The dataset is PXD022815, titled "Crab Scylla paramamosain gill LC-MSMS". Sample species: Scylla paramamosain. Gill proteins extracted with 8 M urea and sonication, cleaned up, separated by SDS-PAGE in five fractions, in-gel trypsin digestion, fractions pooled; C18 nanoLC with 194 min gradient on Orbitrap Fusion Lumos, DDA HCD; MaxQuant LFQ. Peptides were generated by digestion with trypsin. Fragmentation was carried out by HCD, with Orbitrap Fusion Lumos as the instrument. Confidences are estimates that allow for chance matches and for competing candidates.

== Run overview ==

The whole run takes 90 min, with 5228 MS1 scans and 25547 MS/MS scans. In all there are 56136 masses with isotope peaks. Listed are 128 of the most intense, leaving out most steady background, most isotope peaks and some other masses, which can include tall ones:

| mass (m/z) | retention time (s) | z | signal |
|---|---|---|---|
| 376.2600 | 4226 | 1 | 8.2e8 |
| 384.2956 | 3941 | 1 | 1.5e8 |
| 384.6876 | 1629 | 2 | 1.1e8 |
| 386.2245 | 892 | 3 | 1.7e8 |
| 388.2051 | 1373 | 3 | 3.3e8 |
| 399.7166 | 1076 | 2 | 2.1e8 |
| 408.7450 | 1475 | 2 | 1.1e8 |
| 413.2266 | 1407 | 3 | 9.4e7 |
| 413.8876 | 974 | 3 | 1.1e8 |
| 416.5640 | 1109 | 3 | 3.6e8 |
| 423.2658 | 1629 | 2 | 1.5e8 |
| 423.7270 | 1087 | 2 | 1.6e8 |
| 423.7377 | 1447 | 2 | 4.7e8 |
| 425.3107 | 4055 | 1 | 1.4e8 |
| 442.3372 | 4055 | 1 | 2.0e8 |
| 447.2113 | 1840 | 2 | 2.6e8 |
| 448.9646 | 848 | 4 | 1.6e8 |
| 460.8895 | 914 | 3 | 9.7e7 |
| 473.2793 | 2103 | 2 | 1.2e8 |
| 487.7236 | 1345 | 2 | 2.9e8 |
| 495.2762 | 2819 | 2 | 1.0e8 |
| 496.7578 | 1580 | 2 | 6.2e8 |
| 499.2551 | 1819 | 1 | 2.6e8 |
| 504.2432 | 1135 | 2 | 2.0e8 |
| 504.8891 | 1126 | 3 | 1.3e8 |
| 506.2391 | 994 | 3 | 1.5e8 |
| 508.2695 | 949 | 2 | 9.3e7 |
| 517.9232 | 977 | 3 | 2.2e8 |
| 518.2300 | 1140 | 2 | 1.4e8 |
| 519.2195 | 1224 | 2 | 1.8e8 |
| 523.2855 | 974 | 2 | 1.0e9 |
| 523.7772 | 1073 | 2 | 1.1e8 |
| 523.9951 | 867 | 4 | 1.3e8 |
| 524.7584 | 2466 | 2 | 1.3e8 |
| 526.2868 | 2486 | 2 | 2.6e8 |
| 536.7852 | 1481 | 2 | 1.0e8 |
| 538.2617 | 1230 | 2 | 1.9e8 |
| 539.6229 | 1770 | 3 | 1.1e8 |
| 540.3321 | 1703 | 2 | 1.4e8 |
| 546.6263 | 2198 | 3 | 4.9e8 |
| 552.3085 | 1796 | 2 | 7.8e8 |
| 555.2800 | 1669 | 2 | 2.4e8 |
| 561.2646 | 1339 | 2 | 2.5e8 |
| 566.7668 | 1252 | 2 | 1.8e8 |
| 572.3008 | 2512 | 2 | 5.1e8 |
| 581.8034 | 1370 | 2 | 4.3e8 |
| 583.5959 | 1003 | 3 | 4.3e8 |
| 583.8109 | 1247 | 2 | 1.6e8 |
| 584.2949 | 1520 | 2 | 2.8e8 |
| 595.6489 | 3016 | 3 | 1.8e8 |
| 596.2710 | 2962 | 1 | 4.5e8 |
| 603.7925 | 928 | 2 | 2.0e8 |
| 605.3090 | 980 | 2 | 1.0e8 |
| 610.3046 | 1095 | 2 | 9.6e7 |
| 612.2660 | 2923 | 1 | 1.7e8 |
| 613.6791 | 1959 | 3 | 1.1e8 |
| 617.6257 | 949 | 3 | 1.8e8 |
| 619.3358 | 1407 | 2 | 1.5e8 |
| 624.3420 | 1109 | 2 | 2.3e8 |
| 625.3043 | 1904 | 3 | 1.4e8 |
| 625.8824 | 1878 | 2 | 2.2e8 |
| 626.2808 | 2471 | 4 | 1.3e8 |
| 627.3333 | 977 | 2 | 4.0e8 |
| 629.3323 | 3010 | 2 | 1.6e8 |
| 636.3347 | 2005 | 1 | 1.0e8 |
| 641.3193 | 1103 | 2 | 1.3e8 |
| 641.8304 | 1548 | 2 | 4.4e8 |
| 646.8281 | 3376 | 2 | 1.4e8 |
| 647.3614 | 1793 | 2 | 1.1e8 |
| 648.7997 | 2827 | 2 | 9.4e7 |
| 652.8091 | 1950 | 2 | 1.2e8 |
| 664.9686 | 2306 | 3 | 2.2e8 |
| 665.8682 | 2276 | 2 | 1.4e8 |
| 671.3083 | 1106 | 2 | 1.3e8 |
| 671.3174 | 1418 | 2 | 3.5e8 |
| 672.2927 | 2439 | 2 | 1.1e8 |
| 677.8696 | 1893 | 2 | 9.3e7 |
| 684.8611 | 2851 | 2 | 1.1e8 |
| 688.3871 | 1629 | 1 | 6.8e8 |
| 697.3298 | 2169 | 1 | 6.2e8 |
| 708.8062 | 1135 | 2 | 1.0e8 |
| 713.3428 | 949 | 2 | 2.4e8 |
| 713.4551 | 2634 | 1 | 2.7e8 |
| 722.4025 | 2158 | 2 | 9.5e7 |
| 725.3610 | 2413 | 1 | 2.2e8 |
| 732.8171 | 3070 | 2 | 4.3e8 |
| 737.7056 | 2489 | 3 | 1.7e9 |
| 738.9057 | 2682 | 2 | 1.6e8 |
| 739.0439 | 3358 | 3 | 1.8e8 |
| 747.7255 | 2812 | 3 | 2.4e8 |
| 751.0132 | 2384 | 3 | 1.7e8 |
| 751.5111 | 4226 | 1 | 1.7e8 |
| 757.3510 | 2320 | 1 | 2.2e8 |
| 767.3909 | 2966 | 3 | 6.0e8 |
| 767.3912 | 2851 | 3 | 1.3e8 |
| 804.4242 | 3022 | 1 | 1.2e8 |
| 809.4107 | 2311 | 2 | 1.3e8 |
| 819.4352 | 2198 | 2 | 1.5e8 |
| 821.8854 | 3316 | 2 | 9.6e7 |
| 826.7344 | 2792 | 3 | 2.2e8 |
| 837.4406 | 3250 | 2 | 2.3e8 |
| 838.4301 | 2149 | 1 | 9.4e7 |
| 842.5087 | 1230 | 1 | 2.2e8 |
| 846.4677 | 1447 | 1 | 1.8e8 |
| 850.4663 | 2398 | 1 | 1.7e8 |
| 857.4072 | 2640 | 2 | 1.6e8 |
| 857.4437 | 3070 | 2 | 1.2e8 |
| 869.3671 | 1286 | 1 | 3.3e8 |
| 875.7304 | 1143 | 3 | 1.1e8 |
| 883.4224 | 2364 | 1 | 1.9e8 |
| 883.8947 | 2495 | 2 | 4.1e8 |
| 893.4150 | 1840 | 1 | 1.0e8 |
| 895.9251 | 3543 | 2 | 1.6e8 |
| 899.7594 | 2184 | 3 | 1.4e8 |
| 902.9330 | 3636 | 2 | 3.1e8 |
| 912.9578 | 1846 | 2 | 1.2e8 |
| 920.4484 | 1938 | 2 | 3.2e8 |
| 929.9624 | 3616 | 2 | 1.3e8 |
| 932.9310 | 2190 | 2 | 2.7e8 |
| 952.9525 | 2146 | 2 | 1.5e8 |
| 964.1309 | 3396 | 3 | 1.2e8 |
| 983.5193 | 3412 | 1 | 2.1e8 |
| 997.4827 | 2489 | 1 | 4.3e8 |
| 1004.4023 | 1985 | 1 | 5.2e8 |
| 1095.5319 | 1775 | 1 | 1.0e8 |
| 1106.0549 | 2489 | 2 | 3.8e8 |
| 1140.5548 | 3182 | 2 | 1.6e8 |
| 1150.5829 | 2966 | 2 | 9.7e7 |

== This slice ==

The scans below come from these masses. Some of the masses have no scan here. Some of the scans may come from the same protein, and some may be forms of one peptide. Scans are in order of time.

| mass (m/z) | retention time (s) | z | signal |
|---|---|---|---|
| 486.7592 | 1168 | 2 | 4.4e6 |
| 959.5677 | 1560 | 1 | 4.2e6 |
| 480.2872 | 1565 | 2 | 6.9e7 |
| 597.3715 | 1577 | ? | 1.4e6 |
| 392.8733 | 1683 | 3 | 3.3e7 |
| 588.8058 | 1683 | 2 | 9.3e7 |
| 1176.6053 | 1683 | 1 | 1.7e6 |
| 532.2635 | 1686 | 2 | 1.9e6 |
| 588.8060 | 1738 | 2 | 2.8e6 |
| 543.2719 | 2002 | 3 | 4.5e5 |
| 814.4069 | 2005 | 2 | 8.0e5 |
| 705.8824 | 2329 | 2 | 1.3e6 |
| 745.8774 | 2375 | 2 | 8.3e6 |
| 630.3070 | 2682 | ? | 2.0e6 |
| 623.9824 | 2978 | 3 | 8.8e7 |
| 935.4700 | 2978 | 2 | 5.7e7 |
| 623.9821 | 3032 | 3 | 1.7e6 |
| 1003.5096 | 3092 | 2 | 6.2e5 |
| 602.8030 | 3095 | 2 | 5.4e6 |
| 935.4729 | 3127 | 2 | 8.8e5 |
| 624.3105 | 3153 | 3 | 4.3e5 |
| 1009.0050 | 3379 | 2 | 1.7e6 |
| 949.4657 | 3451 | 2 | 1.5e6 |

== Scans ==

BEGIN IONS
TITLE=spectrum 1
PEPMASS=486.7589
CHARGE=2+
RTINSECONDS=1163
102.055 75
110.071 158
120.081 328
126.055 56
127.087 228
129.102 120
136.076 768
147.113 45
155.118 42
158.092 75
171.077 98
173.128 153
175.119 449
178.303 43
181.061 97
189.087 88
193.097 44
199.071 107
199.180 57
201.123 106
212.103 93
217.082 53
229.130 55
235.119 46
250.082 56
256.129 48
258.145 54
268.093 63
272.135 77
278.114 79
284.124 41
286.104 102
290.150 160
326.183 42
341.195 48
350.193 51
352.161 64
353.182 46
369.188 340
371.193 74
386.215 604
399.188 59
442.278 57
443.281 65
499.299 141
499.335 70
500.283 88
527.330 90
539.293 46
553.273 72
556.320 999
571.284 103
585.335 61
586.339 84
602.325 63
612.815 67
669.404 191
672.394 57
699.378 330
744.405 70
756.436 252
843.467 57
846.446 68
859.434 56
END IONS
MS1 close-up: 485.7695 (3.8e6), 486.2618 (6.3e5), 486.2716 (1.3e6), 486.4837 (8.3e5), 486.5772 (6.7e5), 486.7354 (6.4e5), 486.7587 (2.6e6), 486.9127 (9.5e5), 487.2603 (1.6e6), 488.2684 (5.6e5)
Annotation: 102.055: a1; 158.092: y1-NH3; 173.128: internal-SL-CO; 175.119: y1; 189.087: a2; 199.071: b2-H2O; 201.123: internal-SL; 212.103: internal-PN; 217.082: b2; 258.145: internal-SLG; 272.135: y2-NH3; 286.104: b3-H2O; 369.188: y3-NH3; 386.215: y3; 399.188: b4-H2O; 499.299: y4; 539.293: y5-NH3; 556.320: y5; 669.404: y6; 756.436: y7; 843.467: y8
Best candidate: ESSLGLPNR
Conf.: almost certain
Source protein: Tyrosinase copper-binding domain-containing protein (O3P69_015327, A0AAW0T520)

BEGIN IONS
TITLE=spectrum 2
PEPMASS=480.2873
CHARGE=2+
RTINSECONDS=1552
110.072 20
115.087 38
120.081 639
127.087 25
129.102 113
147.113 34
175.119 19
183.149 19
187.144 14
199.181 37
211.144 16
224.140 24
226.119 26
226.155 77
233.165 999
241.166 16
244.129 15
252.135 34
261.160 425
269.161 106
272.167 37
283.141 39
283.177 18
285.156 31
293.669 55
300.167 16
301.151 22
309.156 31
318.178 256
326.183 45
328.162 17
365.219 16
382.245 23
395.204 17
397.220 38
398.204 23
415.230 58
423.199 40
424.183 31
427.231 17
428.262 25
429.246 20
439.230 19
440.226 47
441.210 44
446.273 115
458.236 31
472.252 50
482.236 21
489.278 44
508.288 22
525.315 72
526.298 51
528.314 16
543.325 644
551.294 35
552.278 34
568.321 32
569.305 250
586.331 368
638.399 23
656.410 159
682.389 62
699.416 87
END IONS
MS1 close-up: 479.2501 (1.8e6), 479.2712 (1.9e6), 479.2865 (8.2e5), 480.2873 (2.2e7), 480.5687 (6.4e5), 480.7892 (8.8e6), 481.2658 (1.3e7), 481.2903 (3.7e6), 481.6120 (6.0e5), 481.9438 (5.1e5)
Annotation: 120.081: imm F; 129.102: y1-H2O; 147.113: y1; 183.149: internal-IP-CO; 211.144: internal-IP; 226.155: internal-PK; 244.129: y2-NH3; 272.167: y5++; 283.177: internal-PKG; 300.167: y3-H2O; 301.151: y3-NH3; 318.178: y3; 397.220: internal-PKGN; 428.262: y4-H2O; 429.246: y4-NH3; 446.273: y4; 526.298: y5-NH3; 543.325: y5; 656.410: y6; 682.389: b6-NH3; 699.416: b6
Best candidate: (carb)-FLIPKGNK
Conf.: highly likely
Source protein: Tyrosinase copper-binding domain-containing protein (O3P69_015327, A0AAW0T520)

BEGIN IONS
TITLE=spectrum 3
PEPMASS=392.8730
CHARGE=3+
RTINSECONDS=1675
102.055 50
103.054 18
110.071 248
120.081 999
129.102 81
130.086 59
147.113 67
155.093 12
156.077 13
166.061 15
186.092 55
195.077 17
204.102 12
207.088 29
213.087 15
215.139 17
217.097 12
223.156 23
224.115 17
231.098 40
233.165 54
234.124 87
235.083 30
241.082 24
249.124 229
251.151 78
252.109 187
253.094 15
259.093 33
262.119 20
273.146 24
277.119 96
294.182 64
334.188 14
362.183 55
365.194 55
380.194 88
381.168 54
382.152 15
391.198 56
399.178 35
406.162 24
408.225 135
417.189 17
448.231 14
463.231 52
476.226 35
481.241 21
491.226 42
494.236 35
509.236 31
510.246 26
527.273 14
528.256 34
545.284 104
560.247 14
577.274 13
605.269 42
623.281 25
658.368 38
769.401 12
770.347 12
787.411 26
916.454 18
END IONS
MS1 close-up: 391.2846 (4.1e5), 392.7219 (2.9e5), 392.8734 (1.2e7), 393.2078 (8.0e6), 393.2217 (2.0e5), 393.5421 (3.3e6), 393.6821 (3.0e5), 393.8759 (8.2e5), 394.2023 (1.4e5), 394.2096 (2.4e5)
Annotation: 102.055: imm E; 110.071: imm H; 120.081: imm F; 129.102: y1-H2O; 130.086: y1-NH3; 147.113: y1; 223.156: internal-LH-CO; 224.115: internal-HN-CO; 231.098: internal-EE-CO; 233.165: a2; 234.124: internal-NF-CO; 241.082: internal-EE-H2O; 249.124: internal-FE-CO; 251.151: internal-LH; 252.109: internal-HN; 259.093: internal-EE; 262.119: internal-NF; 273.146: y4++; 277.119: internal-FE; 294.182: y2; 362.183: internal-ELH-H2O; 365.194: internal-LHN; 380.194: internal-ELH; 391.198: y3-NH3; 399.178: internal-HNF; 406.162: internal-FEE; 408.225: y3; 494.236: internal-ELHN; 509.236: internal-EELH; 527.273: y4-H2O; 528.256: y4-NH3; 545.284: y4; 658.368: y5; 787.411: y6; 916.454: y7
Best candidate: IFEELHNFK
Conf.: almost certain
Source protein: Tyrosinase copper-binding domain-containing protein (O3P69_015327, A0AAW0T520)

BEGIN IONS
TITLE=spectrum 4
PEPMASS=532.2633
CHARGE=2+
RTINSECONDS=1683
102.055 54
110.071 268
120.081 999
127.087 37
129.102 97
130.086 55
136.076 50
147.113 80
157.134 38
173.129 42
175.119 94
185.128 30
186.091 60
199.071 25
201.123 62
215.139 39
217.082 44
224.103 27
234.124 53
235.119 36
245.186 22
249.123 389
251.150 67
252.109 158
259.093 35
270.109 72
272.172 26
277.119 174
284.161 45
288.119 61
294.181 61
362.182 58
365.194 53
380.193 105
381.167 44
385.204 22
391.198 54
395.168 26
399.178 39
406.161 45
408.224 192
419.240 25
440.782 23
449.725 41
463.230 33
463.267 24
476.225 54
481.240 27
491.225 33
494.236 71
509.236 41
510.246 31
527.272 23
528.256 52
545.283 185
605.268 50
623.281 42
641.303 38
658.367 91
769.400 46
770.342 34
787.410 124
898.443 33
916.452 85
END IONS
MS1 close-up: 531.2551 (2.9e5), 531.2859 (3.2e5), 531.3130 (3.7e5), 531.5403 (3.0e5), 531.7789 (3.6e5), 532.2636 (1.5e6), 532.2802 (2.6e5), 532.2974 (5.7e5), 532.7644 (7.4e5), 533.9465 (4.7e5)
Relative to scan 3, the neutral mass is about 113.09 Da lighter. Shared peaks include that scan's y1, y2, y3, y4, y5, y6 and y7.
Annotation: 102.055: imm E; 110.071: imm H; 120.081: imm F; 129.102: y1-H2O; 130.086: y1-NH3; 147.113: y1; 249.123: a2; 251.150: internal-LH; 252.109: internal-HN; 259.093: internal-EE; 277.119: b2; 294.181: y2; 362.182: internal-ELH-H2O; 365.194: internal-LHN; 380.193: internal-ELH; 385.204: y6-H2O++; 391.198: y3-NH3; 399.178: internal-HNF; 406.161: b3; 408.224: y3; 449.725: y7-H2O++; 494.236: internal-ELHN; 509.236: internal-EELH; 527.272: y4-H2O; 528.256: y4-NH3; 545.283: y4; 658.367: y5; 769.400: y6-H2O; 770.342: b6; 787.410: y6; 898.443: y7-H2O; 916.452: y7
Best candidate: FEELHNFK
Conf.: almost certain
Source protein: Tyrosinase copper-binding domain-containing protein (O3P69_015327, A0AAW0T520)

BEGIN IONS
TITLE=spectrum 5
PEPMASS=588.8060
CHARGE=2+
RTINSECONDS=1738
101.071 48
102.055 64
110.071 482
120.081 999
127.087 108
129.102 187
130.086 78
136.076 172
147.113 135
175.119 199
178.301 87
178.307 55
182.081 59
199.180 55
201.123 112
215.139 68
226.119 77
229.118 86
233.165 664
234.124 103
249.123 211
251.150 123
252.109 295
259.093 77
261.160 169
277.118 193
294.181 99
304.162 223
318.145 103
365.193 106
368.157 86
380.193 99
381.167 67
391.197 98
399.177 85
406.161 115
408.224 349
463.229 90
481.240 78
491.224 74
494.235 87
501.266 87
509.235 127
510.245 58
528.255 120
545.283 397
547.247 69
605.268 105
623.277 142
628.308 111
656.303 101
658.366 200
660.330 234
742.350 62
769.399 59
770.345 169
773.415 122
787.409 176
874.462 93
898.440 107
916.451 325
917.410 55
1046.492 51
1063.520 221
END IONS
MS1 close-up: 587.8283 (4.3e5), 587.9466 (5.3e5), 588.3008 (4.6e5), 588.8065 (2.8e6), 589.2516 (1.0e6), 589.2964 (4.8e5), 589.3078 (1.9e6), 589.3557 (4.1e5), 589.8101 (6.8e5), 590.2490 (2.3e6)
The same neutral mass as scan 3, in a different charge state. The peaks in common include that scan's y1, y2, y3, y4, y5, y6 and y7.
Annotation: 102.055: imm E; 110.071: imm H; 120.081: imm F; 129.102: y1-H2O; 130.086: y1-NH3; 147.113: y1; 233.165: a2; 249.123: internal-FE-CO; 251.150: internal-LH; 252.109: internal-HN; 259.093: internal-EE; 261.160: b2; 277.118: internal-FE; 294.181: y2; 365.193: internal-LHN; 380.193: internal-ELH; 391.197: y3-NH3; 399.177: internal-HNF; 406.161: internal-FEE; 408.224: y3; 494.235: internal-ELHN; 509.235: internal-EELH; 528.255: y4-NH3; 545.283: y4; 658.366: y5; 787.409: y6; 898.440: y7-H2O; 916.451: y7; 1046.492: y8-NH3; 1063.520: y8
Best candidate: IFEELHNFK
Conf.: almost certain
Source protein: Tyrosinase copper-binding domain-containing protein (O3P69_015327, A0AAW0T520)

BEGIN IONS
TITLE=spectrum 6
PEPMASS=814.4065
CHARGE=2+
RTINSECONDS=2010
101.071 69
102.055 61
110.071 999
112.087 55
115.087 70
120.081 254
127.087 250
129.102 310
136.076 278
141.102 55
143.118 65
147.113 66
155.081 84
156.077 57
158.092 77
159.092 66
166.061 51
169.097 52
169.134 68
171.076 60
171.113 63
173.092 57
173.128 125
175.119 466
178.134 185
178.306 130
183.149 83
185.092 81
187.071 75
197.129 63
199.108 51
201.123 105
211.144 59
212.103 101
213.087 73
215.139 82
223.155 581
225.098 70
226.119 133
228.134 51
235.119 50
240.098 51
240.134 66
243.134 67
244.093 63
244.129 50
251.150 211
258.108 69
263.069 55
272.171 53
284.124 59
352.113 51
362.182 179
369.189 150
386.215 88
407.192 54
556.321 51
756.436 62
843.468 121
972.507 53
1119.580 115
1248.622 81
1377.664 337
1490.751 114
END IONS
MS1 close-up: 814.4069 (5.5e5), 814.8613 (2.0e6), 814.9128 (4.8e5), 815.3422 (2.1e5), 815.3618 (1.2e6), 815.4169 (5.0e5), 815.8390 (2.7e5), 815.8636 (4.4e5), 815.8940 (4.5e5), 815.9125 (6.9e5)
Against scan 1, this peptide measures about 655.30 Da heavier. The peaks in common include scan 1's y1, y3, y5, y7 and y8.
Annotation: 102.055: imm E; 110.071: imm H; 112.087: imm R-NH3; 120.081: imm F; 143.118: internal-LG-CO; 158.092: y1-NH3; 171.113: internal-LG; 173.128: internal-SL-CO; 175.119: y1; 183.149: internal-LP-CO; 201.123: internal-SL; 211.144: internal-LP; 212.103: internal-PN; 215.139: internal-IE-CO; 223.155: a2; 243.134: internal-IE; 251.150: b2; 362.182: b3-H2O; 369.189: y3-NH3; 386.215: y3; 556.321: y5; 756.436: y7; 843.468: y8; 972.507: y9; 1119.580: y10; 1248.622: y11; 1377.664: y12; 1490.751: y13
Best candidate: HIEEFESSLGLPNR
Conf.: almost certain
Source protein: Tyrosinase copper-binding domain-containing protein (O3P69_015327, A0AAW0T520)

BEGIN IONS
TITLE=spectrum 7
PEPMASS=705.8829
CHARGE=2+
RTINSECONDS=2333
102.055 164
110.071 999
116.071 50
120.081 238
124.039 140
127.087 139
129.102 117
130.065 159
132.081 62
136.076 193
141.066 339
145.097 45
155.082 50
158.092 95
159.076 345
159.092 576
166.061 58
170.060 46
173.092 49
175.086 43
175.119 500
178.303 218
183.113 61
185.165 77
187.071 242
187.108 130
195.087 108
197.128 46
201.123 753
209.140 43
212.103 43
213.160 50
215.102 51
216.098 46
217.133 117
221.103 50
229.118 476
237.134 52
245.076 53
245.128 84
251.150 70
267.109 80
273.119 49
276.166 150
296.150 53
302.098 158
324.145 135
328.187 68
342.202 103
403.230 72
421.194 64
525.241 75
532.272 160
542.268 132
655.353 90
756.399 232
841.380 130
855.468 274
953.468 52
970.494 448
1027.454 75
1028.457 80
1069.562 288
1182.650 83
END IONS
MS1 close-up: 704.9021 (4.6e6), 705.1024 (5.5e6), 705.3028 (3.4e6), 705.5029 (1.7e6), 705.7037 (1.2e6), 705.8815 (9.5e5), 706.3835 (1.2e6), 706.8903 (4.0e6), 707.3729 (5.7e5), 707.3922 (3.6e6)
Annotation: 102.055: imm E; 110.071: imm H; 158.092: y1-NH3; 175.119: y1; 185.165: internal-LV-CO; 187.108: internal-VD-CO; 201.123: a2; 213.160: internal-LV; 215.102: internal-VD; 229.118: b2; 251.150: internal-IH; 267.109: internal-HE; 276.166: y2; 328.187: internal-LVD; 342.202: b3; 525.241: y4-NH3; 542.268: y4; 655.353: y5; 855.468: y7; 953.468: y8-NH3; 970.494: y8; 1069.562: y9; 1182.650: y10
Best candidate: DLLVDVTIHETR
Conf.: almost certain
Source protein: Inter-alpha-trypsin inhibitor heavy chain H3 (O3P69_003721, A0AAW0UCZ1)

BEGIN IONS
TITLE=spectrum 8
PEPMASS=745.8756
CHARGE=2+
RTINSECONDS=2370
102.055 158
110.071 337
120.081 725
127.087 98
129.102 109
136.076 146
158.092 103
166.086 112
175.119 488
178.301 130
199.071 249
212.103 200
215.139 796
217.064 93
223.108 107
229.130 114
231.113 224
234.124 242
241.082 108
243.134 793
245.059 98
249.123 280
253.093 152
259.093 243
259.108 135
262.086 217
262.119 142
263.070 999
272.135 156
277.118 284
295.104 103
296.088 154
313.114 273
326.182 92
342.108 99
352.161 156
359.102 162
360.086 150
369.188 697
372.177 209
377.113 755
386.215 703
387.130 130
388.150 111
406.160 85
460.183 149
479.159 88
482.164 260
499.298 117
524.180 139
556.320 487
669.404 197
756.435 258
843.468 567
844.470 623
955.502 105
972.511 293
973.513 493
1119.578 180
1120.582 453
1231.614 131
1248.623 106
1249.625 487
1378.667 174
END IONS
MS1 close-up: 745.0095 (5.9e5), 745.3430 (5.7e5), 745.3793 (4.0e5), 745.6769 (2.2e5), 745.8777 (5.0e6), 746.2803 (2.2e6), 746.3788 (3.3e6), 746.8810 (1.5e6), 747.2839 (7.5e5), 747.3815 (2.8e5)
Relative to scan 6, this peptide measures about 137.06 Da lighter. The peaks in common include that scan's y1, y3, y5, y7, y8, y9, y10 and y11.
Annotation: 102.055: imm E; 120.081: imm F; 158.092: y1-NH3; 175.119: y1; 212.103: internal-PN; 215.139: a2; 241.082: internal-EE-H2O; 243.134: b2; 249.123: internal-EF-CO; 259.093: internal-EE; 259.108: internal-EF-H2O; 272.135: y2-NH3; 277.118: internal-EF; 369.188: y3-NH3; 372.177: b3; 386.215: y3; 388.150: internal-EEF-H2O; 406.160: internal-EEF; 499.298: y4; 556.320: y5; 669.404: y6; 756.435: y7; 843.468: y8; 972.511: y9; 1119.578: y10; 1248.623: y11
Best candidate: IEEFESSLGLPNR
Conf.: almost certain
Source protein: Tyrosinase copper-binding domain-containing protein (O3P69_015327, A0AAW0T520)

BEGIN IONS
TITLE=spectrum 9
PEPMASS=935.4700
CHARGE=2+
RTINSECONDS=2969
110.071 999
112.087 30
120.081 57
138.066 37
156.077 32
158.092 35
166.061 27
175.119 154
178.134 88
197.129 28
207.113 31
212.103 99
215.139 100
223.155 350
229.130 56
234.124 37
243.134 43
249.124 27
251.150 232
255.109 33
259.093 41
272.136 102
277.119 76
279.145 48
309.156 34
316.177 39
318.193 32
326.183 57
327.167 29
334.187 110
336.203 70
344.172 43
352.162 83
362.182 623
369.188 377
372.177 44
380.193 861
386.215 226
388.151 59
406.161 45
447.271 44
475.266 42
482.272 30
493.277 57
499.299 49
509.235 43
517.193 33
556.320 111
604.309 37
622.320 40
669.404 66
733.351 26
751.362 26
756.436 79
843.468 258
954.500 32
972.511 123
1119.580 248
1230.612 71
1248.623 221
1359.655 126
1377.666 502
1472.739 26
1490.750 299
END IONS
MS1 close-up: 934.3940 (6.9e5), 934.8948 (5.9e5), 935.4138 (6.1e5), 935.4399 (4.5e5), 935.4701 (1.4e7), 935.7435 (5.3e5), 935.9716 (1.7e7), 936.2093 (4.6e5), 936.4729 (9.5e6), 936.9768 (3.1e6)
Compared with scan 6, the neutral mass is about 242.13 Da heavier. The peaks in common include scan 6's y5, y7, y8, y9, y10, y11, y12 and y13. Shifted by that mass: that scan's b2 to 493.277 (b4 here).
Annotation: 110.071: imm H; 112.087: imm R-NH3; 120.081: imm F; 158.092: y1-NH3; 175.119: y1; 212.103: internal-PN; 215.139: a2; 223.155: internal-LH-CO; 243.134: b2; 249.124: internal-EF-CO; 251.150: internal-LH; 259.093: internal-EE; 272.136: y2-NH3; 277.119: internal-EF; 362.182: b3-H2O; 369.188: y3-NH3; 372.177: internal-IEE; 380.193: b3; 386.215: y3; 388.151: internal-EEF-H2O; 406.161: internal-EEF; 475.266: b4-H2O; 482.272: y4-NH3; 493.277: b4; 499.299: y4; 509.235: internal-HIEE; 556.320: y5; 604.309: b5-H2O; 622.320: b5; 669.404: y6; 733.351: b6-H2O; 751.362: b6; 756.436: y7; 843.468: y8; 954.500: y9-H2O; 972.511: y9; 1119.580: y10; 1230.612: y11-H2O; 1248.623: y11; 1359.655: y12-H2O; 1377.666: y12; 1472.739: y13-H2O; 1490.750: y13
Best candidate: ELHIEEFESSLGLPNR
Conf.: almost certain
Source protein: Tyrosinase copper-binding domain-containing protein (O3P69_015327, A0AAW0T520)

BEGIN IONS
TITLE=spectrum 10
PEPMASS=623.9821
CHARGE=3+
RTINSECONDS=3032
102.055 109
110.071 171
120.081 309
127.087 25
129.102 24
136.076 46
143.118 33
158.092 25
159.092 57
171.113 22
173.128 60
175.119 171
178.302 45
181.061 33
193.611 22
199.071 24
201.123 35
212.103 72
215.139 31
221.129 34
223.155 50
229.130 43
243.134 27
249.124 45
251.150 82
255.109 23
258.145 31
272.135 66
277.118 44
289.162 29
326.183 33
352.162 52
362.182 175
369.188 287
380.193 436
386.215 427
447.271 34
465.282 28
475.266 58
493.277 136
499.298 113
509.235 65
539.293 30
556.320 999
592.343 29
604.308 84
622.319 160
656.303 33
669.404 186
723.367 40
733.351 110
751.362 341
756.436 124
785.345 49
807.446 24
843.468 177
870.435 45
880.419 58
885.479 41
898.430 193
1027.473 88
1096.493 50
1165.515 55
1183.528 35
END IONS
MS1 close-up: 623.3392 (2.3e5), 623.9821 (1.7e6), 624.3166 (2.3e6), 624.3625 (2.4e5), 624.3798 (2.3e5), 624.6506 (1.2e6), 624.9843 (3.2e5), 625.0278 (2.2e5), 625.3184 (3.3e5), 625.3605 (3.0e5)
Same neutral mass as scan 9, in a different charge state. Shared peaks include that scan's b6, y1, y3, y4, y5, y6, y7 and y8.
Annotation: 102.055: a1; 110.071: imm H; 120.081: imm F; 143.118: internal-LG-CO; 158.092: y1-NH3; 171.113: internal-LG; 173.128: internal-SL-CO; 175.119: y1; 193.611: y3++; 201.123: internal-SL; 212.103: internal-PN; 215.139: a2; 223.155: internal-LH-CO; 243.134: b2; 249.124: internal-EF-CO; 251.150: internal-LH; 258.145: internal-SLG; 272.135: y2-NH3; 277.118: internal-EF; 289.162: y2; 362.182: b3-H2O; 369.188: y3-NH3; 380.193: b3; 386.215: y3; 465.282: a4; 475.266: b4-H2O; 493.277: b4; 499.298: y4; 509.235: internal-HIEE; 539.293: y5-NH3; 556.320: y5; 604.308: b5-H2O; 622.319: b5; 669.404: y6; 723.367: a6; 733.351: b6-H2O; 751.362: b6; 756.436: y7; 843.468: y8; 870.435: a7; 880.419: b7-H2O; 898.430: b7; 1027.473: b8; 1096.493: b9-H2O; 1183.528: b10-H2O
Best candidate: ELHIEEFESSLGLPNR
Conf.: almost certain
Source protein: Tyrosinase copper-binding domain-containing protein (O3P69_015327, A0AAW0T520)

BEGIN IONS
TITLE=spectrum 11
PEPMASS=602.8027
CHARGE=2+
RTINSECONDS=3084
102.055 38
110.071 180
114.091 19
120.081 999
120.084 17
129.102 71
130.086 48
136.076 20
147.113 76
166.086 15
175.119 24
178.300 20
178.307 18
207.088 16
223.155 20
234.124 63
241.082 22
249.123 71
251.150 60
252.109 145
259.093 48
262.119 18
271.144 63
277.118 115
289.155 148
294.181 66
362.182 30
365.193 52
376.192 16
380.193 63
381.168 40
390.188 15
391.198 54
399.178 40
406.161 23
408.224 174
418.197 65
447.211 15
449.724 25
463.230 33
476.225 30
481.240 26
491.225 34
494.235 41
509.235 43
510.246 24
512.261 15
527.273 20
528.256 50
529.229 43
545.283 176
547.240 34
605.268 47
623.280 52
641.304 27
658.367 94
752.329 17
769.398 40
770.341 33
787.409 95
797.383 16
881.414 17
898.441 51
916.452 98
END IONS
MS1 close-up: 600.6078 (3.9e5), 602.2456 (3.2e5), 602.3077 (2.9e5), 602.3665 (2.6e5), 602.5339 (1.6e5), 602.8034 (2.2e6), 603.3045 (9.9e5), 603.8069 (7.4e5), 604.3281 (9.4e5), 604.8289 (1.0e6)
Compared with scan 5, this peptide measures about 27.99 Da heavier. The peaks in common include scan 5's y1, y2, y3, y4, y5, y6 and y7. Shifted by that mass: scan 5's b2 to 289.155.
Annotation: 102.055: imm E; 110.071: imm H; 114.091: a1; 120.081: imm F; 129.102: y1-H2O; 130.086: y1-NH3; 147.113: y1; 223.155: internal-LH-CO; 234.124: internal-NF-CO; 241.082: internal-EE-H2O; 249.123: internal-FE-CO; 251.150: internal-LH; 252.109: internal-HN; 259.093: internal-EE; 262.119: internal-NF; 271.144: b2-H2O; 277.118: internal-FE; 289.155: b2; 294.181: y2; 362.182: internal-ELH-H2O; 365.193: internal-LHN; 380.193: internal-ELH; 390.188: b6-H2O++; 391.198: y3-NH3; 399.178: internal-HNF; 406.161: internal-FEE; 408.224: y3; 418.197: b3; 447.211: b7-H2O++; 449.724: y7-H2O++; 494.235: internal-ELHN; 509.235: internal-EELH; 512.261: internal-LHNF; 527.273: y4-H2O; 528.256: y4-NH3; 529.229: b4-H2O; 545.283: y4; 547.240: b4; 658.367: y5; 769.398: y6-H2O; 787.409: y6; 797.383: b6; 898.441: y7-H2O; 916.452: y7
Best candidate: (fo)-IFEELHNFK
Conf.: highly likely
Source protein: Tyrosinase copper-binding domain-containing protein (O3P69_015327, A0AAW0T520)

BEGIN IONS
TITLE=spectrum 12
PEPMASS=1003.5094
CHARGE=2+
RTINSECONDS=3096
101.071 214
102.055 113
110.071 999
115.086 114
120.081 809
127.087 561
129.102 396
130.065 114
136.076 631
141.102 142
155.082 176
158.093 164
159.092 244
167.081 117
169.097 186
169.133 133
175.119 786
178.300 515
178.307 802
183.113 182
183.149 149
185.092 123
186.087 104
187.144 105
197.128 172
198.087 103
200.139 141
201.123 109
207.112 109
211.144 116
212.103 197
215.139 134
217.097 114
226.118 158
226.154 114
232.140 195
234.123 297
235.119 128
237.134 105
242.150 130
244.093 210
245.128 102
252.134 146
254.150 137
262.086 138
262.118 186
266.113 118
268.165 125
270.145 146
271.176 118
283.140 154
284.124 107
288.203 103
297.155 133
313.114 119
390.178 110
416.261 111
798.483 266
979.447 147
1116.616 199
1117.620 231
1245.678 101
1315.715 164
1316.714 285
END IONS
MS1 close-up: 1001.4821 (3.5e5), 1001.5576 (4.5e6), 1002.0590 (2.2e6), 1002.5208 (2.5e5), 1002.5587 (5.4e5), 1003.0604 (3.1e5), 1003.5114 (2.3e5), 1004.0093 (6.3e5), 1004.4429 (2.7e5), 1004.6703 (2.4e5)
Annotation: 101.071: imm Q; 120.081: imm F; 158.093: y1-NH3; 175.119: y1; 234.123: a2; 252.134: internal-PAT-H2O; 262.118: b2; 270.145: internal-PAT; 271.176: y2-NH3; 283.140: internal-NPA; 288.203: y2; 390.178: b3; 416.261: y3; 798.483: y7; 1116.616: y10; 1117.620: y10 isotope; 1315.715: y12
Best candidate: NFQDSVAQGFNPATIQIR
Conf.: highly likely
Source protein: Inter-alpha-trypsin inhibitor heavy chain H3 (O3P69_003721, A0AAW0UCZ1)

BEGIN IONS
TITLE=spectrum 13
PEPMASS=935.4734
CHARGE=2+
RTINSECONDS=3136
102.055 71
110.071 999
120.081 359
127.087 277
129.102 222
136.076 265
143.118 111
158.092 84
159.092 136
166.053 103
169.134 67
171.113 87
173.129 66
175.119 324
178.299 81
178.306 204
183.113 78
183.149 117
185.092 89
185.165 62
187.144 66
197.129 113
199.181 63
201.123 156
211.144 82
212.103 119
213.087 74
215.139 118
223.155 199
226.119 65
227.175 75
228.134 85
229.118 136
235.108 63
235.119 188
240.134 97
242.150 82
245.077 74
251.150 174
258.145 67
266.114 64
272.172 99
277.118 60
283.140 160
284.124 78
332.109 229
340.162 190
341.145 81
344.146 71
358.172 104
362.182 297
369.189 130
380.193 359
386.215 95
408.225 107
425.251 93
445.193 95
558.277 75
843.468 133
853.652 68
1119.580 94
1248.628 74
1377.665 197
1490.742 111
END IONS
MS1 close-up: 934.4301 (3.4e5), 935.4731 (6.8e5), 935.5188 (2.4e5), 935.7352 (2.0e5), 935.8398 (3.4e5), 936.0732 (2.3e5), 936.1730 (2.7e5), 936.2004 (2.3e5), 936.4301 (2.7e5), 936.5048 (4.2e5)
Same precursor as scan 9, but 3 min later. Shared peaks include that scan's b3, y1, y3, y8, y10, y11, y12 and y13.
Annotation: 102.055: a1; 110.071: imm H; 120.081: imm F; 158.092: y1-NH3; 175.119: y1; 215.139: a2; 240.134: internal-SLG-H2O; 258.145: internal-SLG; 362.182: b3-H2O; 369.189: y3-NH3; 380.193: b3; 386.215: y3; 843.468: y8; 1119.580: y10; 1248.628: y11; 1377.665: y12; 1490.742: y13
Best candidate: ELHIEEFESSLGLPNR
Conf.: highly likely
Source protein: Tyrosinase copper-binding domain-containing protein (O3P69_015327, A0AAW0T520)

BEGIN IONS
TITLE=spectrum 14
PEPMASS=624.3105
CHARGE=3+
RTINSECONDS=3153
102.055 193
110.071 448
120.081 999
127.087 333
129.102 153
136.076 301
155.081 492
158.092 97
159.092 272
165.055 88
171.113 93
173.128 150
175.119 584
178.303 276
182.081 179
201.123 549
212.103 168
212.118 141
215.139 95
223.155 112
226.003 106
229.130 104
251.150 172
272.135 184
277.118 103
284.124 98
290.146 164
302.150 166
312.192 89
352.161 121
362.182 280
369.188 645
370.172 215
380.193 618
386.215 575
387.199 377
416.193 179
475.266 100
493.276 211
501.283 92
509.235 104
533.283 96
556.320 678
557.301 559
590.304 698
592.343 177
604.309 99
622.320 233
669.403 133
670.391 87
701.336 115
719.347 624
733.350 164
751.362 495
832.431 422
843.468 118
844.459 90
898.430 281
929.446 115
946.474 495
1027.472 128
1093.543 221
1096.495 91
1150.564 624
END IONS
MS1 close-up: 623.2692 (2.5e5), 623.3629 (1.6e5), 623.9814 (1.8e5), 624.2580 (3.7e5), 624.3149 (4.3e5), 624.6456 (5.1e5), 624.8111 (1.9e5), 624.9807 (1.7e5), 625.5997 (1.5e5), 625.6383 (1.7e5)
Compared with scan 13, this peptide measures about 0.98 Da heavier. Shared peaks include that scan's b3 and y1. Moved by the same mass: that scan's y3 to 387.199, y8 to 844.459.
Annotation: 102.055: a1; 110.071: imm H; 120.081: imm F; 158.092: y1-NH3; 175.119: y1; 215.139: a2; 272.135: y2-H2O; 290.146: y2; 362.182: b3-H2O; 369.188: y3-H2O; 370.172: y3-NH3; 380.193: b3; 387.199: y3; 475.266: b4-H2O; 493.276: b4; 509.235: internal-HIEE; 557.301: y5; 604.309: b5-H2O; 622.320: b5; 670.391: y6; 733.350: b6-H2O; 751.362: b6; 844.459: y8; 898.430: b7; 1027.472: b8; 1096.495: b9-H2O
Best candidate: ELHIEEFESSLGLPN(deam)R
Conf.: highly likely
Source protein: Tyrosinase copper-binding domain-containing protein (O3P69_015327, A0AAW0T520)

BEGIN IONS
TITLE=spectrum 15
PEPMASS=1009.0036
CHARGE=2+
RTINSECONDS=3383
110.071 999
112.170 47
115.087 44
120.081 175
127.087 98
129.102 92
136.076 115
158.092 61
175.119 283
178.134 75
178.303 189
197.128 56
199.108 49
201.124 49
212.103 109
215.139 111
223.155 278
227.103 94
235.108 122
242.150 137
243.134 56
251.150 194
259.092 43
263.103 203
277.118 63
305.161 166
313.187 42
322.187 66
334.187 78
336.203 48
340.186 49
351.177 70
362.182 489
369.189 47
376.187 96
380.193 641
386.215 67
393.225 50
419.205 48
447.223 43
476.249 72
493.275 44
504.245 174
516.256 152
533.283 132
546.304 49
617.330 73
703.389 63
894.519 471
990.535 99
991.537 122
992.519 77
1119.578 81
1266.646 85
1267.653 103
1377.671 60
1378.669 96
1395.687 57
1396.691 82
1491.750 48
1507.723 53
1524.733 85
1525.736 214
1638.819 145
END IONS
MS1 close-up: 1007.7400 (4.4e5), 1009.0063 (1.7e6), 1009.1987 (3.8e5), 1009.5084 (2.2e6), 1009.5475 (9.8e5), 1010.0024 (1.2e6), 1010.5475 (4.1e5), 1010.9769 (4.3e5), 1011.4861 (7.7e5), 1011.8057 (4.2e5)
Against scan 13, the neutral mass is about 147.06 Da heavier. The peaks in common include that scan's b3. Shifted by that mass: that scan's y1 to 322.187 (y2 here), y3 to 533.283 (y4 here), y8 to 990.535 (y9 here), y10 to 1266.646 (y11 here), y11 to 1395.687 (y12 here).
Annotation: 110.071: imm H; 120.081: imm F; 201.124: internal-SL; 212.103: internal-PN; 215.139: a2; 223.155: internal-LH-CO; 243.134: b2; 251.150: internal-LH; 259.092: internal-EE; 277.118: internal-EF; 305.161: y2-NH3; 322.187: y2; 362.182: b3-H2O; 380.193: b3; 419.205: y3-NH3; 493.275: b4; 516.256: y4-NH3; 533.283: y4; 703.389: y6; 990.535: y9; 991.537: y9 isotope; 1119.578: y10; 1266.646: y11; 1267.653: y11 isotope; 1377.671: y12-H2O; 1378.669: y12-NH3; 1395.687: y12; 1396.691: y12 isotope; 1524.733: y13
Best candidate: ELHIEEFESSLGLPNRF
Conf.: almost certain
Source protein: Tyrosinase copper-binding domain-containing protein (O3P69_015327, A0AAW0T520)

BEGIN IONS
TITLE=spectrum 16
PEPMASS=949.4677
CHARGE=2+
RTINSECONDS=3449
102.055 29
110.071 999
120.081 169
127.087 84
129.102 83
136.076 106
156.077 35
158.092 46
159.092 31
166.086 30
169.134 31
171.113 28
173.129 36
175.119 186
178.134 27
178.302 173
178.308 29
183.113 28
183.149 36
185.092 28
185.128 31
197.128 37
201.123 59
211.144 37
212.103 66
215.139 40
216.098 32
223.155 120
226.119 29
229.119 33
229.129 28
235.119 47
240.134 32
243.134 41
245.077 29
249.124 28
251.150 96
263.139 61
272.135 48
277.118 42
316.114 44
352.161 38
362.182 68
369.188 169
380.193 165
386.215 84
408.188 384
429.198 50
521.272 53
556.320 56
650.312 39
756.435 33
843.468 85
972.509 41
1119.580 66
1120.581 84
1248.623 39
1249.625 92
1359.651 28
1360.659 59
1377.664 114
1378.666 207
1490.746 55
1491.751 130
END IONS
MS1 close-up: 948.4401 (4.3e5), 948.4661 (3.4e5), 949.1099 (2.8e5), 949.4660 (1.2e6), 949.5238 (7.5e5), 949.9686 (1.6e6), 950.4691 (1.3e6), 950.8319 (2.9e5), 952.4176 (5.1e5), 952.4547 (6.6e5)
Against scan 13, this peptide measures about 27.99 Da heavier. Recurring here: that scan's y1, y3, y8, y10, y11, y12 and y13. Moved by the same mass: that scan's b3 to 408.188.
Annotation: 102.055: imm E; 110.071: imm H; 120.081: imm F; 158.092: y1-NH3; 171.113: internal-LG; 173.129: internal-SL-CO; 175.119: y1; 183.113: internal-SL-H2O; 183.149: internal-LP-CO; 201.123: internal-SL; 211.144: internal-LP; 212.103: internal-PN; 223.155: internal-LH-CO; 243.134: a2; 249.124: internal-EF-CO; 251.150: internal-LH; 272.135: y2-NH3; 277.118: internal-EF; 369.188: y3-NH3; 380.193: a3; 386.215: y3; 408.188: b3; 521.272: b4; 556.320: y5; 650.312: b5; 756.435: y7; 843.468: y8; 972.509: y9; 1119.580: y10; 1120.581: y10 isotope; 1248.623: y11; 1359.651: y12-H2O; 1377.664: y12; 1490.746: y13
Best candidate: (fo)-ELHIEEFESSLGLPNR
Conf.: more likely than not
Source protein: Tyrosinase copper-binding domain-containing protein (O3P69_015327, A0AAW0T520), if the peptide is right

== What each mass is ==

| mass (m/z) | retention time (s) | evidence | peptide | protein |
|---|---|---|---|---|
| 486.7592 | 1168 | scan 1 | ESSLGLPNR | Tyrosinase copper-binding domain-containing protein (A0AAW0T520) |
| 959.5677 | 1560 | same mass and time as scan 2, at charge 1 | (carb)-FLIPKGNK | Tyrosinase copper-binding domain-containing protein (A0AAW0T520) |
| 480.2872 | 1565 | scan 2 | (carb)-FLIPKGNK | Tyrosinase copper-binding domain-containing protein (A0AAW0T520) |
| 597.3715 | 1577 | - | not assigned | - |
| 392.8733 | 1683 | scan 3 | IFEELHNFK | Tyrosinase copper-binding domain-containing protein (A0AAW0T520) |
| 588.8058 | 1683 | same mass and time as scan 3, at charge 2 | IFEELHNFK | Tyrosinase copper-binding domain-containing protein (A0AAW0T520) |
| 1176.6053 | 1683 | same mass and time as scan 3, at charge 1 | IFEELHNFK | Tyrosinase copper-binding domain-containing protein (A0AAW0T520) |
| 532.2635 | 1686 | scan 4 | FEELHNFK | Tyrosinase copper-binding domain-containing protein (A0AAW0T520) |
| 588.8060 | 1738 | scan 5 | IFEELHNFK | Tyrosinase copper-binding domain-containing protein (A0AAW0T520) |
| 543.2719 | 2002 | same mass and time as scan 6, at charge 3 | HIEEFESSLGLPNR | Tyrosinase copper-binding domain-containing protein (A0AAW0T520) |
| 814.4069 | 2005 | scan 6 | HIEEFESSLGLPNR | Tyrosinase copper-binding domain-containing protein (A0AAW0T520) |
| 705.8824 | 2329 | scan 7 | DLLVDVTIHETR | Inter-alpha-trypsin inhibitor heavy chain H3 (A0AAW0UCZ1) |
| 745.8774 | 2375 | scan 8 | IEEFESSLGLPNR | Tyrosinase copper-binding domain-containing protein (A0AAW0T520) |
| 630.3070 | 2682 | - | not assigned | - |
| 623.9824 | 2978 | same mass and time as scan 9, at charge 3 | ELHIEEFESSLGLPNR | Tyrosinase copper-binding domain-containing protein (A0AAW0T520) |
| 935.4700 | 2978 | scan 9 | ELHIEEFESSLGLPNR | Tyrosinase copper-binding domain-containing protein (A0AAW0T520) |
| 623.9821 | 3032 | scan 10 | ELHIEEFESSLGLPNR | Tyrosinase copper-binding domain-containing protein (A0AAW0T520) |
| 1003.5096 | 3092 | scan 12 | NFQDSVAQGFNPATIQIR | Inter-alpha-trypsin inhibitor heavy chain H3 (A0AAW0UCZ1) |
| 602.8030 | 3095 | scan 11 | (fo)-IFEELHNFK | Tyrosinase copper-binding domain-containing protein (A0AAW0T520) |
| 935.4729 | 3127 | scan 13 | ELHIEEFESSLGLPNR | Tyrosinase copper-binding domain-containing protein (A0AAW0T520) |
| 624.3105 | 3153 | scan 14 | ELHIEEFESSLGLPN(deam)R | Tyrosinase copper-binding domain-containing protein (A0AAW0T520) |
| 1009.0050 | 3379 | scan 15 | ELHIEEFESSLGLPNRF | Tyrosinase copper-binding domain-containing protein (A0AAW0T520) |
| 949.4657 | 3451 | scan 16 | (fo)-ELHIEEFESSLGLPNR (uncertain) | Tyrosinase copper-binding domain-containing protein (A0AAW0T520), if the peptide is right |

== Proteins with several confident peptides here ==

- Scans 1, 2, 3, 4, 5, 6, 8, 9, 10, 11, 13, 14 and 15: 8 peptides of Tyrosinase copper-binding domain-containing protein (O3P69_015327, A0AAW0T520). These scans cover residues 569-592 and 650-658 of its 668 residues. Scan 16 may belong here too.
- Scans 7 and 12: 2 peptides of Inter-alpha-trypsin inhibitor heavy chain H3 (O3P69_003721, A0AAW0UCZ1). These scans cover residues 196-207 and 655-672 of its 737 residues.